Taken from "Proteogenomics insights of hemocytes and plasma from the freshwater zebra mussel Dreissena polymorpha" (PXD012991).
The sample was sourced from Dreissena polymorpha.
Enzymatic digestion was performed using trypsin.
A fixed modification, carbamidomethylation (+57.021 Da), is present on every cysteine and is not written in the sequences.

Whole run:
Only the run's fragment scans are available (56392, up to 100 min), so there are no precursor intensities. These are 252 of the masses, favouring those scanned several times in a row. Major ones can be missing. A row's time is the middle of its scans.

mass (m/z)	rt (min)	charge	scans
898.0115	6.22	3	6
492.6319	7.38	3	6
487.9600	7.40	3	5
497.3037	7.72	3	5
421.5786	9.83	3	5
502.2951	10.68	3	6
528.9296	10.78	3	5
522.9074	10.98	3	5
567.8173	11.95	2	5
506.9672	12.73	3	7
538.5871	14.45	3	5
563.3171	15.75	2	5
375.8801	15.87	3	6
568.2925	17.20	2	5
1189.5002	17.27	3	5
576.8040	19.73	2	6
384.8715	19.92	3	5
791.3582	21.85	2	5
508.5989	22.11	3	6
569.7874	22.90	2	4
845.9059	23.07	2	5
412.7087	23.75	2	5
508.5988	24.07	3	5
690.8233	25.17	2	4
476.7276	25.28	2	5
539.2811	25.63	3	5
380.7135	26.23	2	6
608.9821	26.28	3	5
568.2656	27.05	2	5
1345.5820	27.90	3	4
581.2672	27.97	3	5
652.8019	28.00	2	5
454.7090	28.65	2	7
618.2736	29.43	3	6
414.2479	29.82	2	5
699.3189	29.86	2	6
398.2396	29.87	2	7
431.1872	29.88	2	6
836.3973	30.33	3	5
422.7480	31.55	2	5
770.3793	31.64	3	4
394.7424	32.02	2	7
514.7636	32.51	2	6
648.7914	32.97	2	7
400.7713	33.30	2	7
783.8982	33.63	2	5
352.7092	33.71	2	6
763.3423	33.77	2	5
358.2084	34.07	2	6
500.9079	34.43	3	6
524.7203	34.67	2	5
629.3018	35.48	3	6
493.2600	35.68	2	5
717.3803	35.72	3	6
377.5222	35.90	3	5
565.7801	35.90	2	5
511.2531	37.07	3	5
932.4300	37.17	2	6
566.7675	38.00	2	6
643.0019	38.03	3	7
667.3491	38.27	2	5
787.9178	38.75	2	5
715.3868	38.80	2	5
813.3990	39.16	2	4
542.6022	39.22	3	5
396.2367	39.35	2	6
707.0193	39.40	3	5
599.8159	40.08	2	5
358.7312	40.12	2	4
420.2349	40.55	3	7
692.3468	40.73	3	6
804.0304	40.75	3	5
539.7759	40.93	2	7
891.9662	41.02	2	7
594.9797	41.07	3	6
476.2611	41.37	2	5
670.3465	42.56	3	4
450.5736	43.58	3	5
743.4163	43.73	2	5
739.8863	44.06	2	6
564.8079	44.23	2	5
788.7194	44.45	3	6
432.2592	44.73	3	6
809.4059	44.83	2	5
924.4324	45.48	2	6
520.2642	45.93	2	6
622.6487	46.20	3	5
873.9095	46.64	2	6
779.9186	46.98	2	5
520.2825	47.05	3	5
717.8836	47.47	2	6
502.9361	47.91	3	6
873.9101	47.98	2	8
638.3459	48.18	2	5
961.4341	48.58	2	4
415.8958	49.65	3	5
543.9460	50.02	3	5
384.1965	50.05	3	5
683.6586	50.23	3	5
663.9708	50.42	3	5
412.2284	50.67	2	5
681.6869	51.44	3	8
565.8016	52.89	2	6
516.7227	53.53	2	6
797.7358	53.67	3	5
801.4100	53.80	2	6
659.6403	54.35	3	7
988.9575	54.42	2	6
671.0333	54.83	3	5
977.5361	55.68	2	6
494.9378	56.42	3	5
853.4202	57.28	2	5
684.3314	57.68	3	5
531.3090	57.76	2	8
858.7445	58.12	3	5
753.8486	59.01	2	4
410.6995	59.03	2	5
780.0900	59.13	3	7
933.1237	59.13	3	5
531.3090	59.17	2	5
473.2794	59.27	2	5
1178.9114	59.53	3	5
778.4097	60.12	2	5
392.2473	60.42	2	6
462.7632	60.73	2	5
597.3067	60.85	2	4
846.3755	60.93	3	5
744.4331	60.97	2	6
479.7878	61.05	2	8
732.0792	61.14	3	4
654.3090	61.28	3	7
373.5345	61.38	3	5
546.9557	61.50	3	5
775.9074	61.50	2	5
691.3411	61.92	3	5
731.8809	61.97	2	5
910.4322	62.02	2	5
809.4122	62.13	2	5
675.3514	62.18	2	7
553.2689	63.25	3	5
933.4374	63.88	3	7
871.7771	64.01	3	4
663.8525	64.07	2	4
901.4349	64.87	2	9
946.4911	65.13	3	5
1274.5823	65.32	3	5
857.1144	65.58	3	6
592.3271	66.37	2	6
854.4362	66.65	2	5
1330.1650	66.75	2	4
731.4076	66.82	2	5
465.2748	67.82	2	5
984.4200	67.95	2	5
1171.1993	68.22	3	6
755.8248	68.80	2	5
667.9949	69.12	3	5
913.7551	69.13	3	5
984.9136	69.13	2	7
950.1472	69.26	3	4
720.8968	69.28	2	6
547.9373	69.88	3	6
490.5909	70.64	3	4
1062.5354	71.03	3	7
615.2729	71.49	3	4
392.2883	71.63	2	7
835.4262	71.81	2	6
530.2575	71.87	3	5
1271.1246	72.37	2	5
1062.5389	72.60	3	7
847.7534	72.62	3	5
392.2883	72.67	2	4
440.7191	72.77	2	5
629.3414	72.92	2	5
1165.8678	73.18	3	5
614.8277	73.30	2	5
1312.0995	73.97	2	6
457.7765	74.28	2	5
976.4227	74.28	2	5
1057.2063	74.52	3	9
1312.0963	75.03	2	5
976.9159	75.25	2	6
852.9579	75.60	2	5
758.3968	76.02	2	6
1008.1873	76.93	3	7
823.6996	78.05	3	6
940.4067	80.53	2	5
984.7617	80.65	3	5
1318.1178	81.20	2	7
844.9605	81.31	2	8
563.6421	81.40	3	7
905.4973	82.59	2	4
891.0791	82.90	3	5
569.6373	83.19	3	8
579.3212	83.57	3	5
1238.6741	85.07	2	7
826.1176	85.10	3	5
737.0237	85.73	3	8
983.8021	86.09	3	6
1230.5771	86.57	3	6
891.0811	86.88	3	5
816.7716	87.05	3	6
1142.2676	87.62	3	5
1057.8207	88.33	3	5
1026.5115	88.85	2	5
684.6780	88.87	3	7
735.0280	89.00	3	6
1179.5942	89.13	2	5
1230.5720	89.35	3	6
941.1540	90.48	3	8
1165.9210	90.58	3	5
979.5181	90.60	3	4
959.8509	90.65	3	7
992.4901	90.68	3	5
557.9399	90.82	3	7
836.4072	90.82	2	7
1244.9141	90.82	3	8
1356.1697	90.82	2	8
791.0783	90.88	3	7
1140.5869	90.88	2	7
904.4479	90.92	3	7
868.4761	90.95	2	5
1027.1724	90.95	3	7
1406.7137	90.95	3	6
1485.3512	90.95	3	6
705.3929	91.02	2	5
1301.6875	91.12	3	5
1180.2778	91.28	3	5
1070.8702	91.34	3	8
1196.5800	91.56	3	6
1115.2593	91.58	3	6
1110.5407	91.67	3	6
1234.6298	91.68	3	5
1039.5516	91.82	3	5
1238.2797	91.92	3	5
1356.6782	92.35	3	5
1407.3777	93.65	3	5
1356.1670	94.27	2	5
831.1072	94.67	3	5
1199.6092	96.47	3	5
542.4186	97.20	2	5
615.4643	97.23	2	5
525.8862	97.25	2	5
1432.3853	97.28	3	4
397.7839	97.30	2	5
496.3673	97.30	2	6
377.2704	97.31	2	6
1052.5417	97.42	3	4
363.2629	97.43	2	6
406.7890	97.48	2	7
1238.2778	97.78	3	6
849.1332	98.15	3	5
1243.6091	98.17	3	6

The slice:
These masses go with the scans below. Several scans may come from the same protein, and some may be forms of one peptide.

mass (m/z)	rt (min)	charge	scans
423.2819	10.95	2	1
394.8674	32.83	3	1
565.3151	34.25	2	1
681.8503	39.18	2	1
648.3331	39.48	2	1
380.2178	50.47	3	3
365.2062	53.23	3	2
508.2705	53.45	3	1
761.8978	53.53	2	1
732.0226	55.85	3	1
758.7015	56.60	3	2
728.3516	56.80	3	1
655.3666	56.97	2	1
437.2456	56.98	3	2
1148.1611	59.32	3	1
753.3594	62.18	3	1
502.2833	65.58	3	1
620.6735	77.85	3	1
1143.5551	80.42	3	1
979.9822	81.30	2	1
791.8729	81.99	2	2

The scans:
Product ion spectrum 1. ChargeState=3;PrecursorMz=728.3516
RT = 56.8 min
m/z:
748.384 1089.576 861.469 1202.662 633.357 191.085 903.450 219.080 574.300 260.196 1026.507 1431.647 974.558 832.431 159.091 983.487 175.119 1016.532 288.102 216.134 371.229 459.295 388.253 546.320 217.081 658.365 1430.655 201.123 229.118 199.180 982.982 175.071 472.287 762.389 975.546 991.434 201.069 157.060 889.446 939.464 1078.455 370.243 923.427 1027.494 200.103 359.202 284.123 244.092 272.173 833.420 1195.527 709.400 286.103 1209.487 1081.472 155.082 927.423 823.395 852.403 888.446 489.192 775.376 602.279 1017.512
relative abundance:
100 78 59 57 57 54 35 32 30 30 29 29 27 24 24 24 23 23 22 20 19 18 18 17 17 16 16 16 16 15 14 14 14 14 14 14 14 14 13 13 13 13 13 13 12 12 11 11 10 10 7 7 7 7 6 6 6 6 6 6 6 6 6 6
Matched peaks: 260.20 [y2 +LK] | 388.25 [y3 +Q] | 459.30 [y4 +A] | 546.32 [y5 +S] | 633.36 [y6 +S] | 748.38 [y7 +D] | 861.47 [y8 +L] | 974.56 [y9 +L] | 1089.58 [y10 +D] | 1202.66 [y11 +I] | 709.40 [y13^2 +SK] | 939.46 [y17^2] | 982.98 [y18^2 +S] | 1026.51 [y19^2 +S] | 219.08 [b2 +MS] | 1209.49 [b11] | 370.24 [y3-H2O] | 371.23 [y3-NH3] | 1017.51 [y19-H2O^2] | 201.07 [b2-H2O] | 288.10 [b3-H2O] | 191.09 [a2] | 157.06 [internal SS-H2O] | 175.07 [internal SS] | 200.10 [internal AQ] | 201.12 [internal ID-CO] | 216.13 [internal SK] | 217.08 [internal SE] | 229.12 [internal ID] | 983.49 [y18^2 isotope]
ID: MSSSEEDSKIDLLDSSAQLK
Estimated confidence: confident

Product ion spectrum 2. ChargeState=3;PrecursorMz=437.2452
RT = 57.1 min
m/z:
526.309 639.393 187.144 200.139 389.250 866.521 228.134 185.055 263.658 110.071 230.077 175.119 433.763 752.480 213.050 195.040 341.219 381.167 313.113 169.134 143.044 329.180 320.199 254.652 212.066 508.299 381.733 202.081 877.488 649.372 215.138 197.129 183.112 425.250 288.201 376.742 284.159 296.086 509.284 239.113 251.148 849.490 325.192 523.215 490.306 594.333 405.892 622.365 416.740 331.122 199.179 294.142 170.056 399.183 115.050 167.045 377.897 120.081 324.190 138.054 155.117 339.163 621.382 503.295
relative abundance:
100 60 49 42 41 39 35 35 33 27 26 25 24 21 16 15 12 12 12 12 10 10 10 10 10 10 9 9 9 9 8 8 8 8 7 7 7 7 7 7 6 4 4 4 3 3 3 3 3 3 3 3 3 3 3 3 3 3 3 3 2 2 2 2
Matched peaks: 175.12 [y1 +R] | 288.20 [y2 +L] | 389.25 [y3 +T] | 526.31 [y4 +H] | 263.66 [y4^2] | 639.39 [y5 +I] | 320.20 [y5^2] | 752.48 [y6 +L] | 376.74 [y6^2] | 866.52 [y7 +N] | 433.76 [y7^2] | 490.31 [y8^2 +I] | 230.08 [b2 +DN] | 331.12 [b3 +T] | 508.30 [y4-H2O] | 509.28 [y4-NH3] | 254.65 [y4-H2O^2] | 621.38 [y5-H2O] | 622.37 [y5-NH3] | 849.49 [y7-NH3] | 425.25 [y7-NH3^2] | 212.07 [b2-H2O] | 213.05 [b2-NH3] | 313.11 [b3-H2O] | 202.08 [a2] | 187.14 [internal TI-CO] | 197.13 [internal TI-H2O] | 200.14 [internal IN-CO] | 215.14 [internal TI] | 228.13 [internal IN] | 239.11 [internal HT] | 251.15 [internal IH] | 329.18 [internal NTI] | 341.22 [internal INL] | 110.07 [imm H]
ID: DNTINLIHTLR
Estimated confidence: confident

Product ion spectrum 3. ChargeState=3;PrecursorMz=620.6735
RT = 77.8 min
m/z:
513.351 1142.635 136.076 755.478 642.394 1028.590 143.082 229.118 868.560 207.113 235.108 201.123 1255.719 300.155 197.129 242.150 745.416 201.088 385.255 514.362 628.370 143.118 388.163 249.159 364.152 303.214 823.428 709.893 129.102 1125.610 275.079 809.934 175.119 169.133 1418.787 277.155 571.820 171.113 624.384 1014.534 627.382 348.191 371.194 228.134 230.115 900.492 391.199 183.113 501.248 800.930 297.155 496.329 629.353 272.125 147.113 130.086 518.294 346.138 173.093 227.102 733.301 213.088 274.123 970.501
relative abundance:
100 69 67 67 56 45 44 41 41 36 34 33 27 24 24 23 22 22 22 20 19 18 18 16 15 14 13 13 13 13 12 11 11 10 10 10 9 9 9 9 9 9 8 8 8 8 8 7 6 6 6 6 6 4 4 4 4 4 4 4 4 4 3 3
Matched peaks: 147.11 [y1 +K] | 303.21 [y2 +R] | 513.35 [y4 +PI] | 642.39 [y5 +E] | 755.48 [y6 +L] | 868.56 [y7 +L] | 1028.59 [y8 +C] | 1142.64 [y9 +N] | 571.82 [y9^2] | 1255.72 [y10 +L] | 1418.79 [y11 +Y] | 709.89 [y11^2] | 745.42 [y12^2 +A] | 809.93 [y13^2 +E] | 143.08 [b2 +AA] | 242.15 [b3 +V] | 371.19 [b4 +E] | 129.10 [y1-H2O] | 130.09 [y1-NH3] | 496.33 [y4-NH3] | 624.38 [y5-H2O] | 1125.61 [y9-NH3] | 800.93 [y13-H2O^2] | 143.12 [internal AV-CO] | 171.11 [internal AV] | 173.09 [internal EA-CO] | 201.09 [internal EA] | 201.12 [internal VE-CO] | 207.11 [internal AY-CO] | 227.10 [internal EP] | 228.13 [internal LN] | 229.12 [internal VE] | 235.11 [internal AY] | 249.16 [internal YL-CO] | 274.12 [internal CL] | 275.08 [internal NC] | 277.16 [internal YL] | 300.16 [internal AVE] | 346.14 [internal EAY-H2O] | 348.19 [internal AYL] | 364.15 [internal EAY] | 388.16 [internal LNC] | 391.20 [internal YLN] | 501.25 [internal LNCL] | 136.08 [imm Y]
ID: AAVEAYLNCLLEPIRK
Estimated confidence: confident

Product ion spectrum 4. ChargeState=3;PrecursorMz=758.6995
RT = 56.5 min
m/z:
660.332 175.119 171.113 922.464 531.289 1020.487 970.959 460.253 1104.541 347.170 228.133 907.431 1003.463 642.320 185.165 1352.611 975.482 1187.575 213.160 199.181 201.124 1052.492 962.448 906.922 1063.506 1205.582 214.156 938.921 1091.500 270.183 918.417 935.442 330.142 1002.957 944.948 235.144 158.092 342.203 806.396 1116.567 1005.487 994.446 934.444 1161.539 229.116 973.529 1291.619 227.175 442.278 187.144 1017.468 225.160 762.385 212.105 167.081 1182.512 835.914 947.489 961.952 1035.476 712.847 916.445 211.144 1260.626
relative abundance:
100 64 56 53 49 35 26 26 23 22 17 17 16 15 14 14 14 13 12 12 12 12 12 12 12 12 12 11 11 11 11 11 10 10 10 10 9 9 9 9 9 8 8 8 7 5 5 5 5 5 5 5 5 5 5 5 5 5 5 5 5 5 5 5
Matched peaks: 175.12 [y1 +R] | 347.17 [y3 +GD] | 460.25 [y4 +L] | 531.29 [y5 +A] | 660.33 [y6 +E] | 922.46 [y8 +YV] | 938.92 [y15^2] | 1002.96 [y16^2 +Q] | 1052.49 [y17^2 +V] | 171.11 [b2 +AV] | 270.18 [b3 +V] | 975.48 [b8] | 1104.54 [b9 +E] | 1205.58 [b10 +T] | 1352.61 [b11 +M(+15.99)] | 158.09 [y1-NH3] | 330.14 [y3-NH3] | 642.32 [y6-H2O] | 906.92 [y15-CH4SO^2] | 970.96 [y16-CH4SO^2] | 994.45 [y16-NH3^2] | 1020.49 [y17-CH4SO^2] | 1187.58 [b10-H2O] | 228.13 [internal VQ] | 907.43 [y15-CH4SO^2 isotope] | 1003.46 [y16^2 isotope]
ID: AVVQYREEETM(+15.99)YVEALGDR
Estimated confidence: fairly confident

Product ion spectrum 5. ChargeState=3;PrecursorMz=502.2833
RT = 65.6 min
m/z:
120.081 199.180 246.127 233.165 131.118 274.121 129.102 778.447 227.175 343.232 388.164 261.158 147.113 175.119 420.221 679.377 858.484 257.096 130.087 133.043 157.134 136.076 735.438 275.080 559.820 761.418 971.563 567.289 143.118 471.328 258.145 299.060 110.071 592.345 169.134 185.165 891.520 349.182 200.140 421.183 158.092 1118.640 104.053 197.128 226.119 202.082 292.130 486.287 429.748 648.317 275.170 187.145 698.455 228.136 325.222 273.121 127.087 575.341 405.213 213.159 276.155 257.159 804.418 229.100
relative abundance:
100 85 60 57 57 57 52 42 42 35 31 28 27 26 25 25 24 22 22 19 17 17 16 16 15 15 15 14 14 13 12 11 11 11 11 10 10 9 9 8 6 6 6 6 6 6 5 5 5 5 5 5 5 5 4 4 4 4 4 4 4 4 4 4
Matched peaks: 147.11 [y1 +K] | 343.23 [y3 +PV] | 471.33 [y4 +K] | 698.46 [y6 +NL] | 858.48 [y7 +C] | 429.75 [y7^2] | 971.56 [y8 +L] | 486.29 [y8^2] | 1118.64 [y9 +F] | 559.82 [y9^2] | 274.12 [b2 +LC] | 129.10 [y1-H2O] | 130.09 [y1-NH3] | 325.22 [y3-H2O] | 246.13 [a2] | 388.16 [internal LCN] | 120.08 [imm F] | 133.04 [imm C(cam)]
ID: LCIFLCNLKPVK
Estimated confidence: confident

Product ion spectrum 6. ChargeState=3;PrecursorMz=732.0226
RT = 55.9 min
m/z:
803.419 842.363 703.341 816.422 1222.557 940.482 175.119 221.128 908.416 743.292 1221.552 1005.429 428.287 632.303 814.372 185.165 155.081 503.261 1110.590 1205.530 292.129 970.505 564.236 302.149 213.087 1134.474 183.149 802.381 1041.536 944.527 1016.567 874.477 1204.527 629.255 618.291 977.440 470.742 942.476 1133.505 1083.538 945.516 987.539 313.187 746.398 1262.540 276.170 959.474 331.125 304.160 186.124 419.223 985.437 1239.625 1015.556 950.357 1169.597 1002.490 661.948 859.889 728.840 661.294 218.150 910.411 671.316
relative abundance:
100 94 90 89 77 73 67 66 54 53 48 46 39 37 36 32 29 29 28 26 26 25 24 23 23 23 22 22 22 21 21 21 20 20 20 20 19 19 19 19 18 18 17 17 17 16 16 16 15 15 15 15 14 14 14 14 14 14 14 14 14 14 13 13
Matched peaks: 175.12 [y1 +R] | 746.40 [y7] | 803.42 [y8 +G] | 940.48 [y9 +H] | 470.74 [y9^2] | 1110.59 [y11 +GI] | 1239.63 [y12 +E] | 728.84 [y14^2 +GC] | 802.38 [y15^2 +F] | 859.89 [y16^2 +D] | 908.42 [y17^2 +P] | 221.13 [a2]
ID: TFKPDFGCEGIHGGNMLGVR at M+2
Estimated confidence: confident

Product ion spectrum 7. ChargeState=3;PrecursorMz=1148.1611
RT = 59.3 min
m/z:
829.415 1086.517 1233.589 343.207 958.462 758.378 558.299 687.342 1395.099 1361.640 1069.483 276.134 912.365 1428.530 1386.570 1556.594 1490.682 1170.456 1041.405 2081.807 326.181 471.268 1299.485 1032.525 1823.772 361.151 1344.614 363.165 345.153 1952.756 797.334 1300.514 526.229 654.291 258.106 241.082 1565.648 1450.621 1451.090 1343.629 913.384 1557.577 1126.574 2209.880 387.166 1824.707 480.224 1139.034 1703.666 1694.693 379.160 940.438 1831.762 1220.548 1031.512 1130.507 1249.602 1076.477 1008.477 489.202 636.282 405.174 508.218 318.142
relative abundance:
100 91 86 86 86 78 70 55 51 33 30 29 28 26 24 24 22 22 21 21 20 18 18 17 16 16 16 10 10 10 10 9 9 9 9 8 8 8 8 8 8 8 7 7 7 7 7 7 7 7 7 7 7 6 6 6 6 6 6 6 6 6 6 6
Matched peaks: 343.21 [y3 +PAR] | 471.27 [y4 +Q] | 558.30 [y5 +S] | 687.34 [y6 +E] | 758.38 [y7 +A] | 829.42 [y8 +A] | 958.46 [y9 +E] | 1086.52 [y10 +Q] | 1233.59 [y11 +F] | 1361.64 [y12 +Q] | 1490.68 [y13 +E] | 1395.10 [y24^2] | 276.13 [b3 +GAF] | 363.17 [b4 +S] | 526.23 [b5 +Y] | 654.29 [b6 +Q] | 1450.62 [b13] | 1565.65 [b14 +D] | 1694.69 [b15 +E] | 912.37 [b16^2 +E] | 1952.76 [b17 +E] | 2081.81 [b18 +E] | 1041.41 [b18^2] | 2209.88 [b19 +Q] | 326.18 [y3-NH3] | 940.44 [y9-H2O] | 1069.48 [y10-NH3] | 1343.63 [y12-H2O] | 1344.61 [y12-NH3] | 1386.57 [y24-NH3^2] | 345.15 [b4-H2O] | 508.22 [b5-H2O] | 636.28 [b6-H2O] | 1170.46 [b20-NH3^2] | 258.11 [internal EQ] | 361.15 [internal SYQ-H2O] | 379.16 [internal SYQ] | 387.17 [internal EQF-H2O] | 405.17 [internal EQF]
ID: GAFSYQPPRTDDDDEEEEQFQEAAESQPAR
Estimated confidence: confident

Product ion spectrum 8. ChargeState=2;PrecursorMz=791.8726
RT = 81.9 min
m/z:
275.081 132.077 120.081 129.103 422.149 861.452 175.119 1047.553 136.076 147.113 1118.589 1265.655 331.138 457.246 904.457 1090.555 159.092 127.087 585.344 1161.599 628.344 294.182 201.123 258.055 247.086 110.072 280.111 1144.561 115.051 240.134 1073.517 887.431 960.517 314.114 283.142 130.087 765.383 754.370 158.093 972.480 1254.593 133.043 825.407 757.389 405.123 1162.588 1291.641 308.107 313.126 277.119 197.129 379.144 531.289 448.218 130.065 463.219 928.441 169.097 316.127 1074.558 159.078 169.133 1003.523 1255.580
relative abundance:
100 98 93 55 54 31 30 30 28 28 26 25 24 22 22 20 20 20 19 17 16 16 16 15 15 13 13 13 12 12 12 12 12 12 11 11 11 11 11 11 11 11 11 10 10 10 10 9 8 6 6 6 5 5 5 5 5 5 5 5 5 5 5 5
Matched peaks: 147.11 [y1 +K] | 294.18 [y2 +F] | 457.25 [y3 +Y] | 628.34 [y4 +K(+43.01)] | 757.39 [y5 +E] | 904.46 [y6 +F] | 1003.52 [y7 +V] | 1090.56 [y8 +S] | 1161.60 [y9 +A] | 275.08 [b2 +NC] | 422.15 [b3 +F] | 129.10 [y1-H2O] | 130.09 [y1-NH3] | 887.43 [y6-NH3] | 1073.52 [y8-NH3] | 1144.56 [y9-NH3] | 1291.64 [y10-NH3] | 258.06 [b2-NH3] | 405.12 [b3-NH3] | 247.09 [a2] | 159.08 [internal AS] | 277.12 [internal FE] | 280.11 [internal CF-CO] | 308.11 [internal CF] | 379.14 [internal CFA] | 448.22 [internal FEK(+43.01)] | 463.22 [internal SVFE] | 120.08 [imm F] | 133.04 [imm C(cam)] | 136.08 [imm Y]
ID: NCFASVFEK(+43.01)YFK
Estimated confidence: fairly confident

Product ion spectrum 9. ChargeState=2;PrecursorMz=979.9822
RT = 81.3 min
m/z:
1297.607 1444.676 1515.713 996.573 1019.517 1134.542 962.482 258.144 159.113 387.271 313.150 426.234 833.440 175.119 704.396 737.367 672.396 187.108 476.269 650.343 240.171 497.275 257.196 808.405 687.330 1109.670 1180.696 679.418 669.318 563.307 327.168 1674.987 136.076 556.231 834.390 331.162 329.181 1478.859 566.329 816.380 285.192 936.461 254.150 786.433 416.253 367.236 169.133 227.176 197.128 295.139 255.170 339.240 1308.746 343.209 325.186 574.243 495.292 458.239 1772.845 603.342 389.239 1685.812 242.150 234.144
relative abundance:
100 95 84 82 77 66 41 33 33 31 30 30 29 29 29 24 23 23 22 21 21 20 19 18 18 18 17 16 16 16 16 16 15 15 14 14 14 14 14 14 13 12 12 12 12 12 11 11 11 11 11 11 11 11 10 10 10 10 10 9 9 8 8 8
Matched peaks: 175.12 [y1 +R] | 387.27 [y3 +LV] | 603.34 [y5 +TD] | 704.40 [y6 +T] | 833.44 [y7 +E] | 1019.52 [y8 +W] | 1134.54 [y9 +D] | 1297.61 [y10 +Y] | 1444.68 [y11 +F] | 1515.71 [y12 +A] | 1685.81 [y14 +GL] | 1772.85 [y15 +S] | 936.46 [y16^2 +V] | 187.11 [b2 +SV] | 331.16 [b4 +SG] | 313.15 [b4-H2O] | 426.23 [b5-H2O] | 497.28 [b6-H2O] | 159.11 [a2] | 242.15 [internal GLA] | 258.14 [internal SGL] | 329.18 [internal SGLA] | 136.08 [imm Y]
ID: SVSGLAFYDWETTDLVR
Estimated confidence: confident

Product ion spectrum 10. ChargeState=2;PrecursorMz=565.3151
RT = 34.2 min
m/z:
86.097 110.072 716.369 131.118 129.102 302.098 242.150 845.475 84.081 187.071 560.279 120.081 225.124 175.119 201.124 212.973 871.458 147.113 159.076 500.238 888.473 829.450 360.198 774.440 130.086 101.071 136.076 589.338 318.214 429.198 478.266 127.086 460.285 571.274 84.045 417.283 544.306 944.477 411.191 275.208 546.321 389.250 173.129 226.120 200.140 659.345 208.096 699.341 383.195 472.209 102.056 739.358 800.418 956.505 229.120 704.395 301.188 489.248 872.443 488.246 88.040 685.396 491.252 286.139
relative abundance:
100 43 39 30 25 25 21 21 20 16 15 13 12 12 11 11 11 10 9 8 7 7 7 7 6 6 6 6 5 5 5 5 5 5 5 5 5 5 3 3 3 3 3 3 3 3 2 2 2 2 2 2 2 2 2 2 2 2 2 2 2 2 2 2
Matched peaks: 147.11 [y1 +K] | 318.21 [y2 +K(+43.01)] | 389.25 [y3 +A] | 460.29 [y4 +A] | 589.34 [y5 +E] | 888.47 [y8 +ADI] | 242.15 [b2 +IQ] | 129.10 [y1-H2O] | 130.09 [y1-NH3] | 301.19 [y2-NH3] | 685.40 [y6-NH3] | 800.42 [y7-NH3] | 871.46 [y8-NH3] | 225.12 [b2-NH3] | 411.19 [b4-NH3] | 429.20 [internal ADIE] | 84.05 [imm E-H2O] | 84.08 [imm K-NH3] | 86.10 [imm L/I] | 88.04 [imm D] | 101.07 [imm Q] | 102.06 [imm E]
ID: IQADIEAAK(+43.01)K
Estimated confidence: fairly confident

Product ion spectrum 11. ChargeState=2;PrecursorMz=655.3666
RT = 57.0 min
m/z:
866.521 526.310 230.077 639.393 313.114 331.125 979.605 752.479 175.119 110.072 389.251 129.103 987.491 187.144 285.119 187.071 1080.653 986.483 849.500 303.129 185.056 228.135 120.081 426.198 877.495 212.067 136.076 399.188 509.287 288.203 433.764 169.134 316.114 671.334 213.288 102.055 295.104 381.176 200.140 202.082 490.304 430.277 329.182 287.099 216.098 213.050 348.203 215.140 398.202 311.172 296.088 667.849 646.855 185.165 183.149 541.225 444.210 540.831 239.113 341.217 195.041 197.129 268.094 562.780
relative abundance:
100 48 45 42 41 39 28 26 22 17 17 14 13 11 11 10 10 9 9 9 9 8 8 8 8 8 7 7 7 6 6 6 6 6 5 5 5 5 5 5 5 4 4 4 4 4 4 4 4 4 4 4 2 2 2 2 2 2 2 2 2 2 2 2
The same neutral mass as scan 2, in a different charge state and at about the same time. Shared peaks include scan 2's y2, y3, y4, y5, y6, y7, y7^2 and y8^2.
Matched peaks: 175.12 [y1 +R] | 288.20 [y2 +L] | 389.25 [y3 +T] | 526.31 [y4 +H] | 639.39 [y5 +I] | 752.48 [y6 +L] | 866.52 [y7 +N] | 433.76 [y7^2] | 979.61 [y8 +I] | 490.30 [y8^2] | 1080.65 [y9 +T] | 540.83 [y9^2] | 230.08 [b2 +DN] | 331.13 [b3 +T] | 444.21 [b4 +I] | 671.33 [b6 +NL] | 509.29 [y4-NH3] | 849.50 [y7-NH3] | 212.07 [b2-H2O] | 213.05 [b2-NH3] | 313.11 [b3-H2O] | 426.20 [b4-H2O] | 541.23 [b5-NH3] | 202.08 [a2] | 303.13 [a3] | 646.86 [precursor-NH3^2] | 187.14 [internal TI-CO] | 197.13 [internal TI-H2O] | 200.14 [internal IN-CO] | 215.14 [internal TI] | 216.10 [internal NT] | 228.14 [internal IN] | 239.11 [internal HT] | 311.17 [internal NTI-H2O] | 329.18 [internal NTI] | 341.22 [internal INL] | 110.07 [imm H]
ID: DNTINLIHTLR
Estimated confidence: confident

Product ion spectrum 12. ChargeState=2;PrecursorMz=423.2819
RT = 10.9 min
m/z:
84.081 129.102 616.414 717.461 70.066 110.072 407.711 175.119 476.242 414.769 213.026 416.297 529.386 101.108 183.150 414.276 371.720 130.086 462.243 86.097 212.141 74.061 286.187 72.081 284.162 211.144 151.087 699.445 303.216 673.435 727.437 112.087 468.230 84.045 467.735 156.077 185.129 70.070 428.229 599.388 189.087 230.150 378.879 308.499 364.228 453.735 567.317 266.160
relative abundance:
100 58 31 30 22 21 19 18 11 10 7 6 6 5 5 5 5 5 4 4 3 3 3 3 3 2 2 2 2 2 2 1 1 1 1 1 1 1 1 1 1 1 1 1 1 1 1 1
Matched peaks: 175.12 [y1 +R] | 303.22 [y2 +K] | 416.30 [y3 +L] | 529.39 [y4 +L] | 616.41 [y5 +S] | 717.46 [y6 +T] | 230.15 [b2 +KT] | 286.19 [y2-NH3] | 599.39 [y5-NH3] | 699.45 [y6-H2O] | 212.14 [b2-H2O] | 101.11 [a1] | 414.28 [precursor-H2O^2] | 414.77 [precursor-NH3^2] | 74.06 [imm T] | 84.08 [imm K-NH3] | 86.10 [imm L/I] | 112.09 [imm R-NH3]
ID: KTSLLKR
Estimated confidence: fairly confident

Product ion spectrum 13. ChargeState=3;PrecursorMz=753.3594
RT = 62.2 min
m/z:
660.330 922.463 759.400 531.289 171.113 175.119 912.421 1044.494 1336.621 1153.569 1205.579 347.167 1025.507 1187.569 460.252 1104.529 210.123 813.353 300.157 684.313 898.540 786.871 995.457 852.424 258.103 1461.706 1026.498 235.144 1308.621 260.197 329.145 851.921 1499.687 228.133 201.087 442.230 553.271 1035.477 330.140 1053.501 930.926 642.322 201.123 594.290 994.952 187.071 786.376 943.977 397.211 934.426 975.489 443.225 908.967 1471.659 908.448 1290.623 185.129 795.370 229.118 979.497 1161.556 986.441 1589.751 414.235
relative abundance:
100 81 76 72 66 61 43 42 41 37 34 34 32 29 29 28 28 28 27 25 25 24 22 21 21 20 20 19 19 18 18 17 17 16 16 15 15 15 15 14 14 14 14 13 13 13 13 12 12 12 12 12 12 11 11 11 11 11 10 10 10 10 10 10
Against scan 4, this peptide measures about 16.02 Da lighter. The peaks in common include that scan's b9, b10, y1, y3, y4, y5, y6 and y8. Shifted by that mass, divided by the ion's charge: that scan's y15^2 to 930.93, y16^2 to 994.95, y17^2 to 1044.49.
Matched peaks: 175.12 [y1 +R] | 347.17 [y3 +GD] | 460.25 [y4 +L] | 531.29 [y5 +A] | 660.33 [y6 +E] | 759.40 [y7 +V] | 922.46 [y8 +Y] | 1053.50 [y9 +M] | 930.93 [y15^2] | 994.95 [y16^2 +Q] | 1044.49 [y17^2 +V] | 171.11 [b2 +AV] | 975.49 [b8] | 1104.53 [b9 +E] | 1205.58 [b10 +T] | 1336.62 [b11 +M] | 1499.69 [b12 +Y] | 330.14 [y3-NH3] | 443.23 [y4-NH3] | 642.32 [y6-H2O] | 986.44 [y16-NH3^2] | 1187.57 [b10-H2O] | 594.29 [b10-H2O^2] | 1308.62 [a11] | 185.13 [internal AL] | 201.09 [internal EA] | 201.12 [internal VE-CO] | 228.13 [internal VQ] | 229.12 [internal VE] | 995.46 [y16^2 isotope]
ID: AVVQYREEETMYVEALGDR
Estimated confidence: fairly confident
Probably co-isolated: LGEAALLQGNHQIVEMSYQR (3+, m/z 753.05): 300.16 [b3] | 442.23 [b5] | 553.27 [y4] | 684.31 [y5] | 813.35 [y6] | 912.42 [y7] | 1025.51 [y8] | 1153.57 [y9] | 1290.62 [y10] | 1589.75 [y13]

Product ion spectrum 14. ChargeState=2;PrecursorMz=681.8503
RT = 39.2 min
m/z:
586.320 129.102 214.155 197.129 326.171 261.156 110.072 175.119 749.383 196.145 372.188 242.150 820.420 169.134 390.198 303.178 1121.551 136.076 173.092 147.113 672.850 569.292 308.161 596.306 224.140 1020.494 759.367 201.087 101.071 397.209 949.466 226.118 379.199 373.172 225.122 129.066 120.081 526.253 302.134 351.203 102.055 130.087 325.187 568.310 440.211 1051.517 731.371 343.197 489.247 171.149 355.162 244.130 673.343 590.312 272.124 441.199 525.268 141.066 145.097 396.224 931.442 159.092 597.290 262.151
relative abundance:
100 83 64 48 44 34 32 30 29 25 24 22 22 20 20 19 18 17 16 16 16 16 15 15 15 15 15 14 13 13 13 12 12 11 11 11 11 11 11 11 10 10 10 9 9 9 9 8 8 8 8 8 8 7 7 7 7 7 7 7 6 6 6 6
Matched peaks: 147.11 [y1 +K] | 261.16 [y2 +N] | 390.20 [y3 +E] | 586.32 [y5 +PV] | 749.38 [y6 +Y] | 820.42 [y7 +A] | 949.47 [y8 +E] | 1020.49 [y9 +A] | 1121.55 [y10 +T] | 242.15 [b2 +QL] | 343.20 [b3 +T] | 129.10 [y1-H2O] | 130.09 [y1-NH3] | 244.13 [y2-NH3] | 372.19 [y3-H2O] | 373.17 [y3-NH3] | 568.31 [y5-H2O] | 569.29 [y5-NH3] | 731.37 [y6-H2O] | 224.14 [b2-H2O] | 225.12 [b2-NH3] | 325.19 [b3-H2O] | 326.17 [b3-NH3] | 396.22 [b4-H2O] | 397.21 [b4-NH3] | 525.27 [b5-H2O] | 526.25 [b5-NH3] | 596.31 [b6-H2O] | 597.29 [b6-NH3] | 759.37 [b7-H2O] | 101.07 [a1] | 214.16 [a2] | 672.85 [precursor-H2O^2] | 145.10 [internal TA-CO] | 169.13 [internal PV-CO] | 173.09 [internal TA] | 197.13 [internal PV] | 201.09 [internal AE] | 272.12 [internal AEA] | 302.13 [internal TAE] | 440.21 [internal PVEN] | 102.06 [imm E] | 136.08 [imm Y]
ID: QLTAEAYPVENK
Estimated confidence: confident

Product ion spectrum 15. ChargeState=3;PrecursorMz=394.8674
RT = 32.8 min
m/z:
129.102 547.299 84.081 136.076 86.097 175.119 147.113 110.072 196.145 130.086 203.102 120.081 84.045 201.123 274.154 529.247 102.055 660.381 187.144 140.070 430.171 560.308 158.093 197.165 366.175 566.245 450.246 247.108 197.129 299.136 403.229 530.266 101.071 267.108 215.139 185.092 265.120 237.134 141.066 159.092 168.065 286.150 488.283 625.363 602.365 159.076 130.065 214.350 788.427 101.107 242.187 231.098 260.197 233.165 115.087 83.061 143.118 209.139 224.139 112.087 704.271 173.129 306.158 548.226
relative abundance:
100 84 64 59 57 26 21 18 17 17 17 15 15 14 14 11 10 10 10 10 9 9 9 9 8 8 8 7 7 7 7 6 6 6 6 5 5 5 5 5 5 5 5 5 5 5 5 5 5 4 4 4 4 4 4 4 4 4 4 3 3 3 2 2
Matched peaks: 147.11 [y1 +K] | 260.20 [y2 +I] | 625.36 [y5 +EHV] | 788.43 [y6 +Y] | 231.10 [b2 +TE] | 129.10 [y1-H2O] | 130.09 [y1-NH3] | 242.19 [y2-H2O] | 203.10 [a2] | 366.18 [internal EHV] | 430.17 [internal YEH] | 84.05 [imm E-H2O] | 84.08 [imm K-NH3] | 86.10 [imm L/I] | 101.11 [imm K] | 102.06 [imm E] | 110.07 [imm H] | 136.08 [imm Y]
ID: TEYYEHVIK at M+1
Estimated confidence: fairly confident

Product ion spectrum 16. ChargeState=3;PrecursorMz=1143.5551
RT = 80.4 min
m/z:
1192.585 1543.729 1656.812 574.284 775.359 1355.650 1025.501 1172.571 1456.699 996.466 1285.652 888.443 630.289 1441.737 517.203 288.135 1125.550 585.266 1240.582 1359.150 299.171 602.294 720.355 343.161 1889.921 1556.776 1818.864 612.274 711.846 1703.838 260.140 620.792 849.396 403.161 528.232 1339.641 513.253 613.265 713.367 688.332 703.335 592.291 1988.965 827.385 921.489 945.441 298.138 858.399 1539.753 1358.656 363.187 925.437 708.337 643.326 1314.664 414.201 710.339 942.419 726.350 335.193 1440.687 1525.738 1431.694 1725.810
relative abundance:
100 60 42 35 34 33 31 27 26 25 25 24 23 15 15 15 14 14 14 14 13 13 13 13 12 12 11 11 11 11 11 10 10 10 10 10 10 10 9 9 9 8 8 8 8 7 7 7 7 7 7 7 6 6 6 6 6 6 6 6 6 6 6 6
Matched peaks: 363.19 [y3 +SEK] | 574.28 [y5 +PN] | 688.33 [y6 +N] | 775.36 [y7 +S] | 888.44 [y8 +I] | 1025.50 [y9 +H] | 513.25 [y9^2] | 1172.57 [y10 +F] | 1285.65 [y11 +L] | 643.33 [y11^2] | 1441.74 [y13 +GV] | 1556.78 [y14 +D] | 1703.84 [y15 +F] | 1818.86 [y16 +D] | 1889.92 [y17 +A] | 945.44 [y17^2] | 1988.97 [y18 +V] | 1358.66 [y25^2] | 299.17 [b3 +NAL] | 414.20 [b4 +D] | 585.27 [b6 +GN] | 713.37 [b7 +K] | 925.44 [b9 +PD] | 1125.55 [b11 +TV] | 1240.58 [b12 +D] | 620.79 [b12^2] | 1339.64 [b13 +V] | 1440.69 [b14 +T] | 1539.75 [b15 +V] | 1725.81 [b17 +AD] | 612.27 [b12-NH3^2] | 711.85 [b14-H2O^2] | 528.23 [internal PDTVD] | 1359.15 [y25^2 isotope]
ID: NALDGNKPDTVDVTVADFDGVLFHISNPNSEK
Estimated confidence: confident

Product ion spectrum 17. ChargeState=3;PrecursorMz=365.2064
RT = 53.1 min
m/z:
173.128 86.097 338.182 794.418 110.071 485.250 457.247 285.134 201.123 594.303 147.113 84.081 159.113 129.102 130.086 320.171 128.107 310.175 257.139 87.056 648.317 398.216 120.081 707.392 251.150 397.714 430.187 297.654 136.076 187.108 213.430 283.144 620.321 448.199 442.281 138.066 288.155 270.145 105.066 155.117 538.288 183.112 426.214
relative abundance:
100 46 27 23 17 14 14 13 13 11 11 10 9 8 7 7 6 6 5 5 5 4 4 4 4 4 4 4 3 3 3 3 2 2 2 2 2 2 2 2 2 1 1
Matched peaks: 147.11 [y1 +K] | 310.18 [y2 +Y] | 457.25 [y3 +F] | 594.30 [y4 +H] | 297.65 [y4^2] | 707.39 [y5 +L] | 794.42 [y6 +S] | 397.71 [y6^2] | 187.11 [b2 +VS] | 129.10 [y1-H2O] | 130.09 [y1-NH3] | 159.11 [a2] | 270.15 [internal SIS-H2O] | 288.16 [internal SIS] | 320.17 [internal SLH-H2O] | 338.18 [internal SLH] | 398.22 [internal LHF] | 448.20 [internal HFY] | 485.25 [internal SLHF] | 84.08 [imm K-NH3] | 86.10 [imm L/I] | 110.07 [imm H] | 120.08 [imm F] | 136.08 [imm Y]
ID: VSISLHFYK
Estimated confidence: confident

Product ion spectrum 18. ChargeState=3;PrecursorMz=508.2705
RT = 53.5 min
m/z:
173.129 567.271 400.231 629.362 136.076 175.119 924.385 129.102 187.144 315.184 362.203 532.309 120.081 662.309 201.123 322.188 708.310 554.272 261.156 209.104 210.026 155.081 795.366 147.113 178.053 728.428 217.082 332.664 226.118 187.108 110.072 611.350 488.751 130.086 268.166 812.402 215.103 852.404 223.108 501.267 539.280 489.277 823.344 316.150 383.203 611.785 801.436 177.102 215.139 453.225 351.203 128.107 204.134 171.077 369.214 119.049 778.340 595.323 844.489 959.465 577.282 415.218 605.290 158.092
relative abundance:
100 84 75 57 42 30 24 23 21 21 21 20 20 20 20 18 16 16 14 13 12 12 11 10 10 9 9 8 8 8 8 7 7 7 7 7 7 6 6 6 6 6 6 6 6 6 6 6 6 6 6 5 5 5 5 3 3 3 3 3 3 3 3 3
Matched peaks: 147.11 [y1 +K] | 204.13 [y2 +G] | 261.16 [y3 +G] | 362.20 [y4 +T] | 532.31 [y6 +GL] | 629.36 [y7 +P] | 315.18 [y7^2] | 728.43 [y8 +V] | 209.10 [b2 +AH] | 322.19 [b3 +L] | 453.23 [b4 +M] | 567.27 [b5 +N] | 332.66 [b6^2 +P] | 795.37 [b7 +M] | 129.10 [y1-H2O] | 130.09 [y1-NH3] | 187.11 [y2-NH3] | 611.35 [y7-H2O] | 778.34 [b7-NH3] | 539.28 [a5] | 268.17 [internal PGL] | 369.21 [internal PGLT] | 595.32 [internal PMVPGL] | 110.07 [imm H]
ID: AHLMNPMVPGLTGGK
Estimated confidence: fairly confident

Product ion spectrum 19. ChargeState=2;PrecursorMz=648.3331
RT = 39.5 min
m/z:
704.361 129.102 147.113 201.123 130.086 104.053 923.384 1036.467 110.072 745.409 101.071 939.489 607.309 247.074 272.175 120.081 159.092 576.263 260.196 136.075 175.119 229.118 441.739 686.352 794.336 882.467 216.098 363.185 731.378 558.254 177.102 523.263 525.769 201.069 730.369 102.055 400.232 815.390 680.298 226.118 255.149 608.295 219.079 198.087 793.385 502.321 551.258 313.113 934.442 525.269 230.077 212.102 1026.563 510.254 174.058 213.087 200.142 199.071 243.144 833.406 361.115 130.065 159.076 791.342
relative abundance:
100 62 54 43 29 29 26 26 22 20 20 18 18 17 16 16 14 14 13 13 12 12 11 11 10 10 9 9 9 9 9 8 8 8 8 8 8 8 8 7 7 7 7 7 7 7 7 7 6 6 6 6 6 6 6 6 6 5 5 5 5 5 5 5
Matched peaks: 147.11 [y1 +K] | 260.20 [y2 +I] | 502.32 [y4 +EL] | 745.41 [y7 +GAD] | 882.47 [y8 +H] | 441.74 [y8^2] | 939.49 [y9 +G] | 229.12 [b2 +DL] | 551.26 [b5 +QGH] | 794.34 [b8 +GAD] | 923.38 [b9 +E] | 1036.47 [b10 +L] | 129.10 [y1-H2O] | 130.09 [y1-NH3] | 525.27 [y10-H2O^2] | 525.77 [y10-NH3^2] | 201.12 [a2] | 523.26 [a5] | 101.07 [imm Q] | 102.06 [imm E] | 110.07 [imm H]
ID: DLQGHGADELIK
Estimated confidence: confident
Probably co-isolated: MDNTEPPFSEK (2+, m/z 647.78): 247.07 [b2] | 361.12 [b3] | 363.19 [y3] | 510.25 [y4] | 607.31 [y5] | 704.36 [y6] | 833.41 [y7]

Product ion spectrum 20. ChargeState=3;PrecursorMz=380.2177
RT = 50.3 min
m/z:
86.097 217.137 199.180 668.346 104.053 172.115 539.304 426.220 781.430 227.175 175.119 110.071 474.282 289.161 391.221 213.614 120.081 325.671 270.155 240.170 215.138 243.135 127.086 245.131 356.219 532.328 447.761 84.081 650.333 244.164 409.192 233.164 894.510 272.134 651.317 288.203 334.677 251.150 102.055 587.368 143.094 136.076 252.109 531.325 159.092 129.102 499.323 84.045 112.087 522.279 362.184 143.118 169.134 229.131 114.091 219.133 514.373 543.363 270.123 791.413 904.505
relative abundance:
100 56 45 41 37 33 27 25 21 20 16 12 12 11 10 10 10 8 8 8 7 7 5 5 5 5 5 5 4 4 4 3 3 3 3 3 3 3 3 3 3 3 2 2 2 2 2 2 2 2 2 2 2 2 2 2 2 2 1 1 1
Matched peaks: 175.12 [y1 +R] | 289.16 [y2 +N] | 426.22 [y3 +H] | 213.61 [y3^2] | 539.30 [y4 +I] | 270.16 [y4^2] | 668.35 [y5 +E] | 334.68 [y5^2] | 781.43 [y6 +L] | 391.22 [y6^2] | 894.51 [y7 +L] | 447.76 [y7^2] | 245.13 [b2 +MI] | 272.13 [y2-NH3] | 409.19 [y3-NH3] | 522.28 [y4-NH3] | 650.33 [y5-H2O] | 651.32 [y5-NH3] | 325.67 [y5-H2O^2] | 217.14 [a2] | 199.18 [internal IL-CO] | 215.14 [internal LE-CO] | 227.18 [internal IL] | 243.14 [internal LE] | 251.15 [internal IH] | 252.11 [internal HN] | 356.22 [internal LLE] | 84.05 [imm E-H2O] | 86.10 [imm L/I] | 102.06 [imm E] | 104.05 [imm M] | 110.07 [imm H] | 112.09 [imm R-NH3]
ID: MILLEIHNR
Estimated confidence: confident

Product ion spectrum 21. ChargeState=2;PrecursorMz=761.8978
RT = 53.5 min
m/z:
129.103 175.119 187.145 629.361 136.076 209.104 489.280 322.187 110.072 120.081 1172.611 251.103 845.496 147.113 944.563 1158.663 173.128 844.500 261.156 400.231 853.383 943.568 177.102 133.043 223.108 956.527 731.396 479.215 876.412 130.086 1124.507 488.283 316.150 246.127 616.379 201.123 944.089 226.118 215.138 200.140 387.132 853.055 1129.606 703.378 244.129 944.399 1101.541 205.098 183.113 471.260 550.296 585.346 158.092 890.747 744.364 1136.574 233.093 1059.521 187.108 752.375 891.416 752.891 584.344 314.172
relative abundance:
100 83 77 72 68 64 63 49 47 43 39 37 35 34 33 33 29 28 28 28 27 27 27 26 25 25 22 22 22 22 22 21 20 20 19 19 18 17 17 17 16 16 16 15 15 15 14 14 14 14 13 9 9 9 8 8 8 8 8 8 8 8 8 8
The same neutral mass as scan 18, in a different charge state and at about the same time. Recurring here: scan 18's b2, b3, y1, y3 and y7.
Matched peaks: 147.11 [y1 +K] | 261.16 [y3 +GG] | 629.36 [y7] | 956.53 [y10 +PMV] | 209.10 [b2 +AH] | 322.19 [b3 +L] | 129.10 [y1-H2O] | 130.09 [y1-NH3] | 187.11 [y2-NH3] | 244.13 [y3-NH3] | 752.89 [precursor-H2O^2] | 110.07 [imm H]
ID: AHLMNPMVPGLTGGK
Estimated confidence: fairly confident

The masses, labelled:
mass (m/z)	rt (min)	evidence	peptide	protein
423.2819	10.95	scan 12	KTSLLKR	Arp2/3 complex 34 kDa subunit (A0A9D4C9Z3)
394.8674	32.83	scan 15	TEYYEHVIK at M+1	Tyrosine--tRNA ligase (A0A9D4CL67)
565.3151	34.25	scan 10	IQADIEAAK(+43.01)K	Arp2/3 complex 34 kDa subunit (A0A9D4C9Z3)
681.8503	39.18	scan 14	QLTAEAYPVENK	a variant or close relative of Tyrosine--tRNA ligase (A0A9D4CL67)
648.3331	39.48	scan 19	DLQGHGADELIK	Arp2/3 complex 34 kDa subunit (A0A9D4C9Z3)
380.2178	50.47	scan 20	MILLEIHNR	Arp2/3 complex 34 kDa subunit (A0A9D4C9Z3)
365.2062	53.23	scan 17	VSISLHFYK	Arp2/3 complex 34 kDa subunit (A0A9D4C9Z3)
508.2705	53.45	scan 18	AHLMNPMVPGLTGGK	Tyrosine--tRNA ligase (A0A9D4CL67)
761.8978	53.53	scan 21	AHLMNPMVPGLTGGK	Tyrosine--tRNA ligase (A0A9D4CL67)
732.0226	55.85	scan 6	TFKPDFGCEGIHGGNMLGVR at M+2	Coatomer WD associated region domain-containing protein (A0A9D4END0)
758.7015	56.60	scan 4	AVVQYREEETM(+15.99)YVEALGDR	Arp2/3 complex 34 kDa subunit (A0A9D4C9Z3)
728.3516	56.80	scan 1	MSSSEEDSKIDLLDSSAQLK	Tyrosine--tRNA ligase (A0A9D4CL67)
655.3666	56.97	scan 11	DNTINLIHTLR	Arp2/3 complex 34 kDa subunit (A0A9D4C9Z3)
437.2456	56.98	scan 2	DNTINLIHTLR	Arp2/3 complex 34 kDa subunit (A0A9D4C9Z3)
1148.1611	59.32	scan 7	GAFSYQPPRTDDDDEEEEQFQEAAESQPAR	a variant or close relative of Coatomer WD associated region domain-containing protein (A0A9D4END0)
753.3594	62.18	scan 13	AVVQYREEETMYVEALGDR	Arp2/3 complex 34 kDa subunit (A0A9D4C9Z3)
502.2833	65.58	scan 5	LCIFLCNLKPVK	Tyrosine--tRNA ligase (A0A9D4CL67)
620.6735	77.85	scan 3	AAVEAYLNCLLEPIRK	Tyrosine--tRNA ligase (A0A9D4CL67)
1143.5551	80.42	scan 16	NALDGNKPDTVDVTVADFDGVLFHISNPNSEK	Arp2/3 complex 34 kDa subunit (A0A9D4C9Z3)
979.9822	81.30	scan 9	SVSGLAFYDWETTDLVR	Coatomer WD associated region domain-containing protein (A0A9D4END0)
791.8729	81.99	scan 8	NCFASVFEK(+43.01)YFK	Arp2/3 complex 34 kDa subunit (A0A9D4C9Z3)

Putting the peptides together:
- Scans 1, 3, 5, 14, 15, 18 and 21: 6 peptides of Tyrosine--tRNA ligase (DPMN_053315, A0A9D4CL67) or of its close relatives.
- Scans 2, 4, 8, 10, 11, 12, 13, 16, 17, 19 and 20: 9 peptides of Arp2/3 complex 34 kDa subunit (DPMN_062582, A0A9D4C9Z3). These scans cover residues 1-9, 21-52, 57-77, 112-140, 151-169 and 247-257 of its 308 residues.
- Scans 6, 7 and 9: 3 peptides of Coatomer WD associated region domain-containing protein (DPMN_161814, A0A9D4END0) or of its close relatives.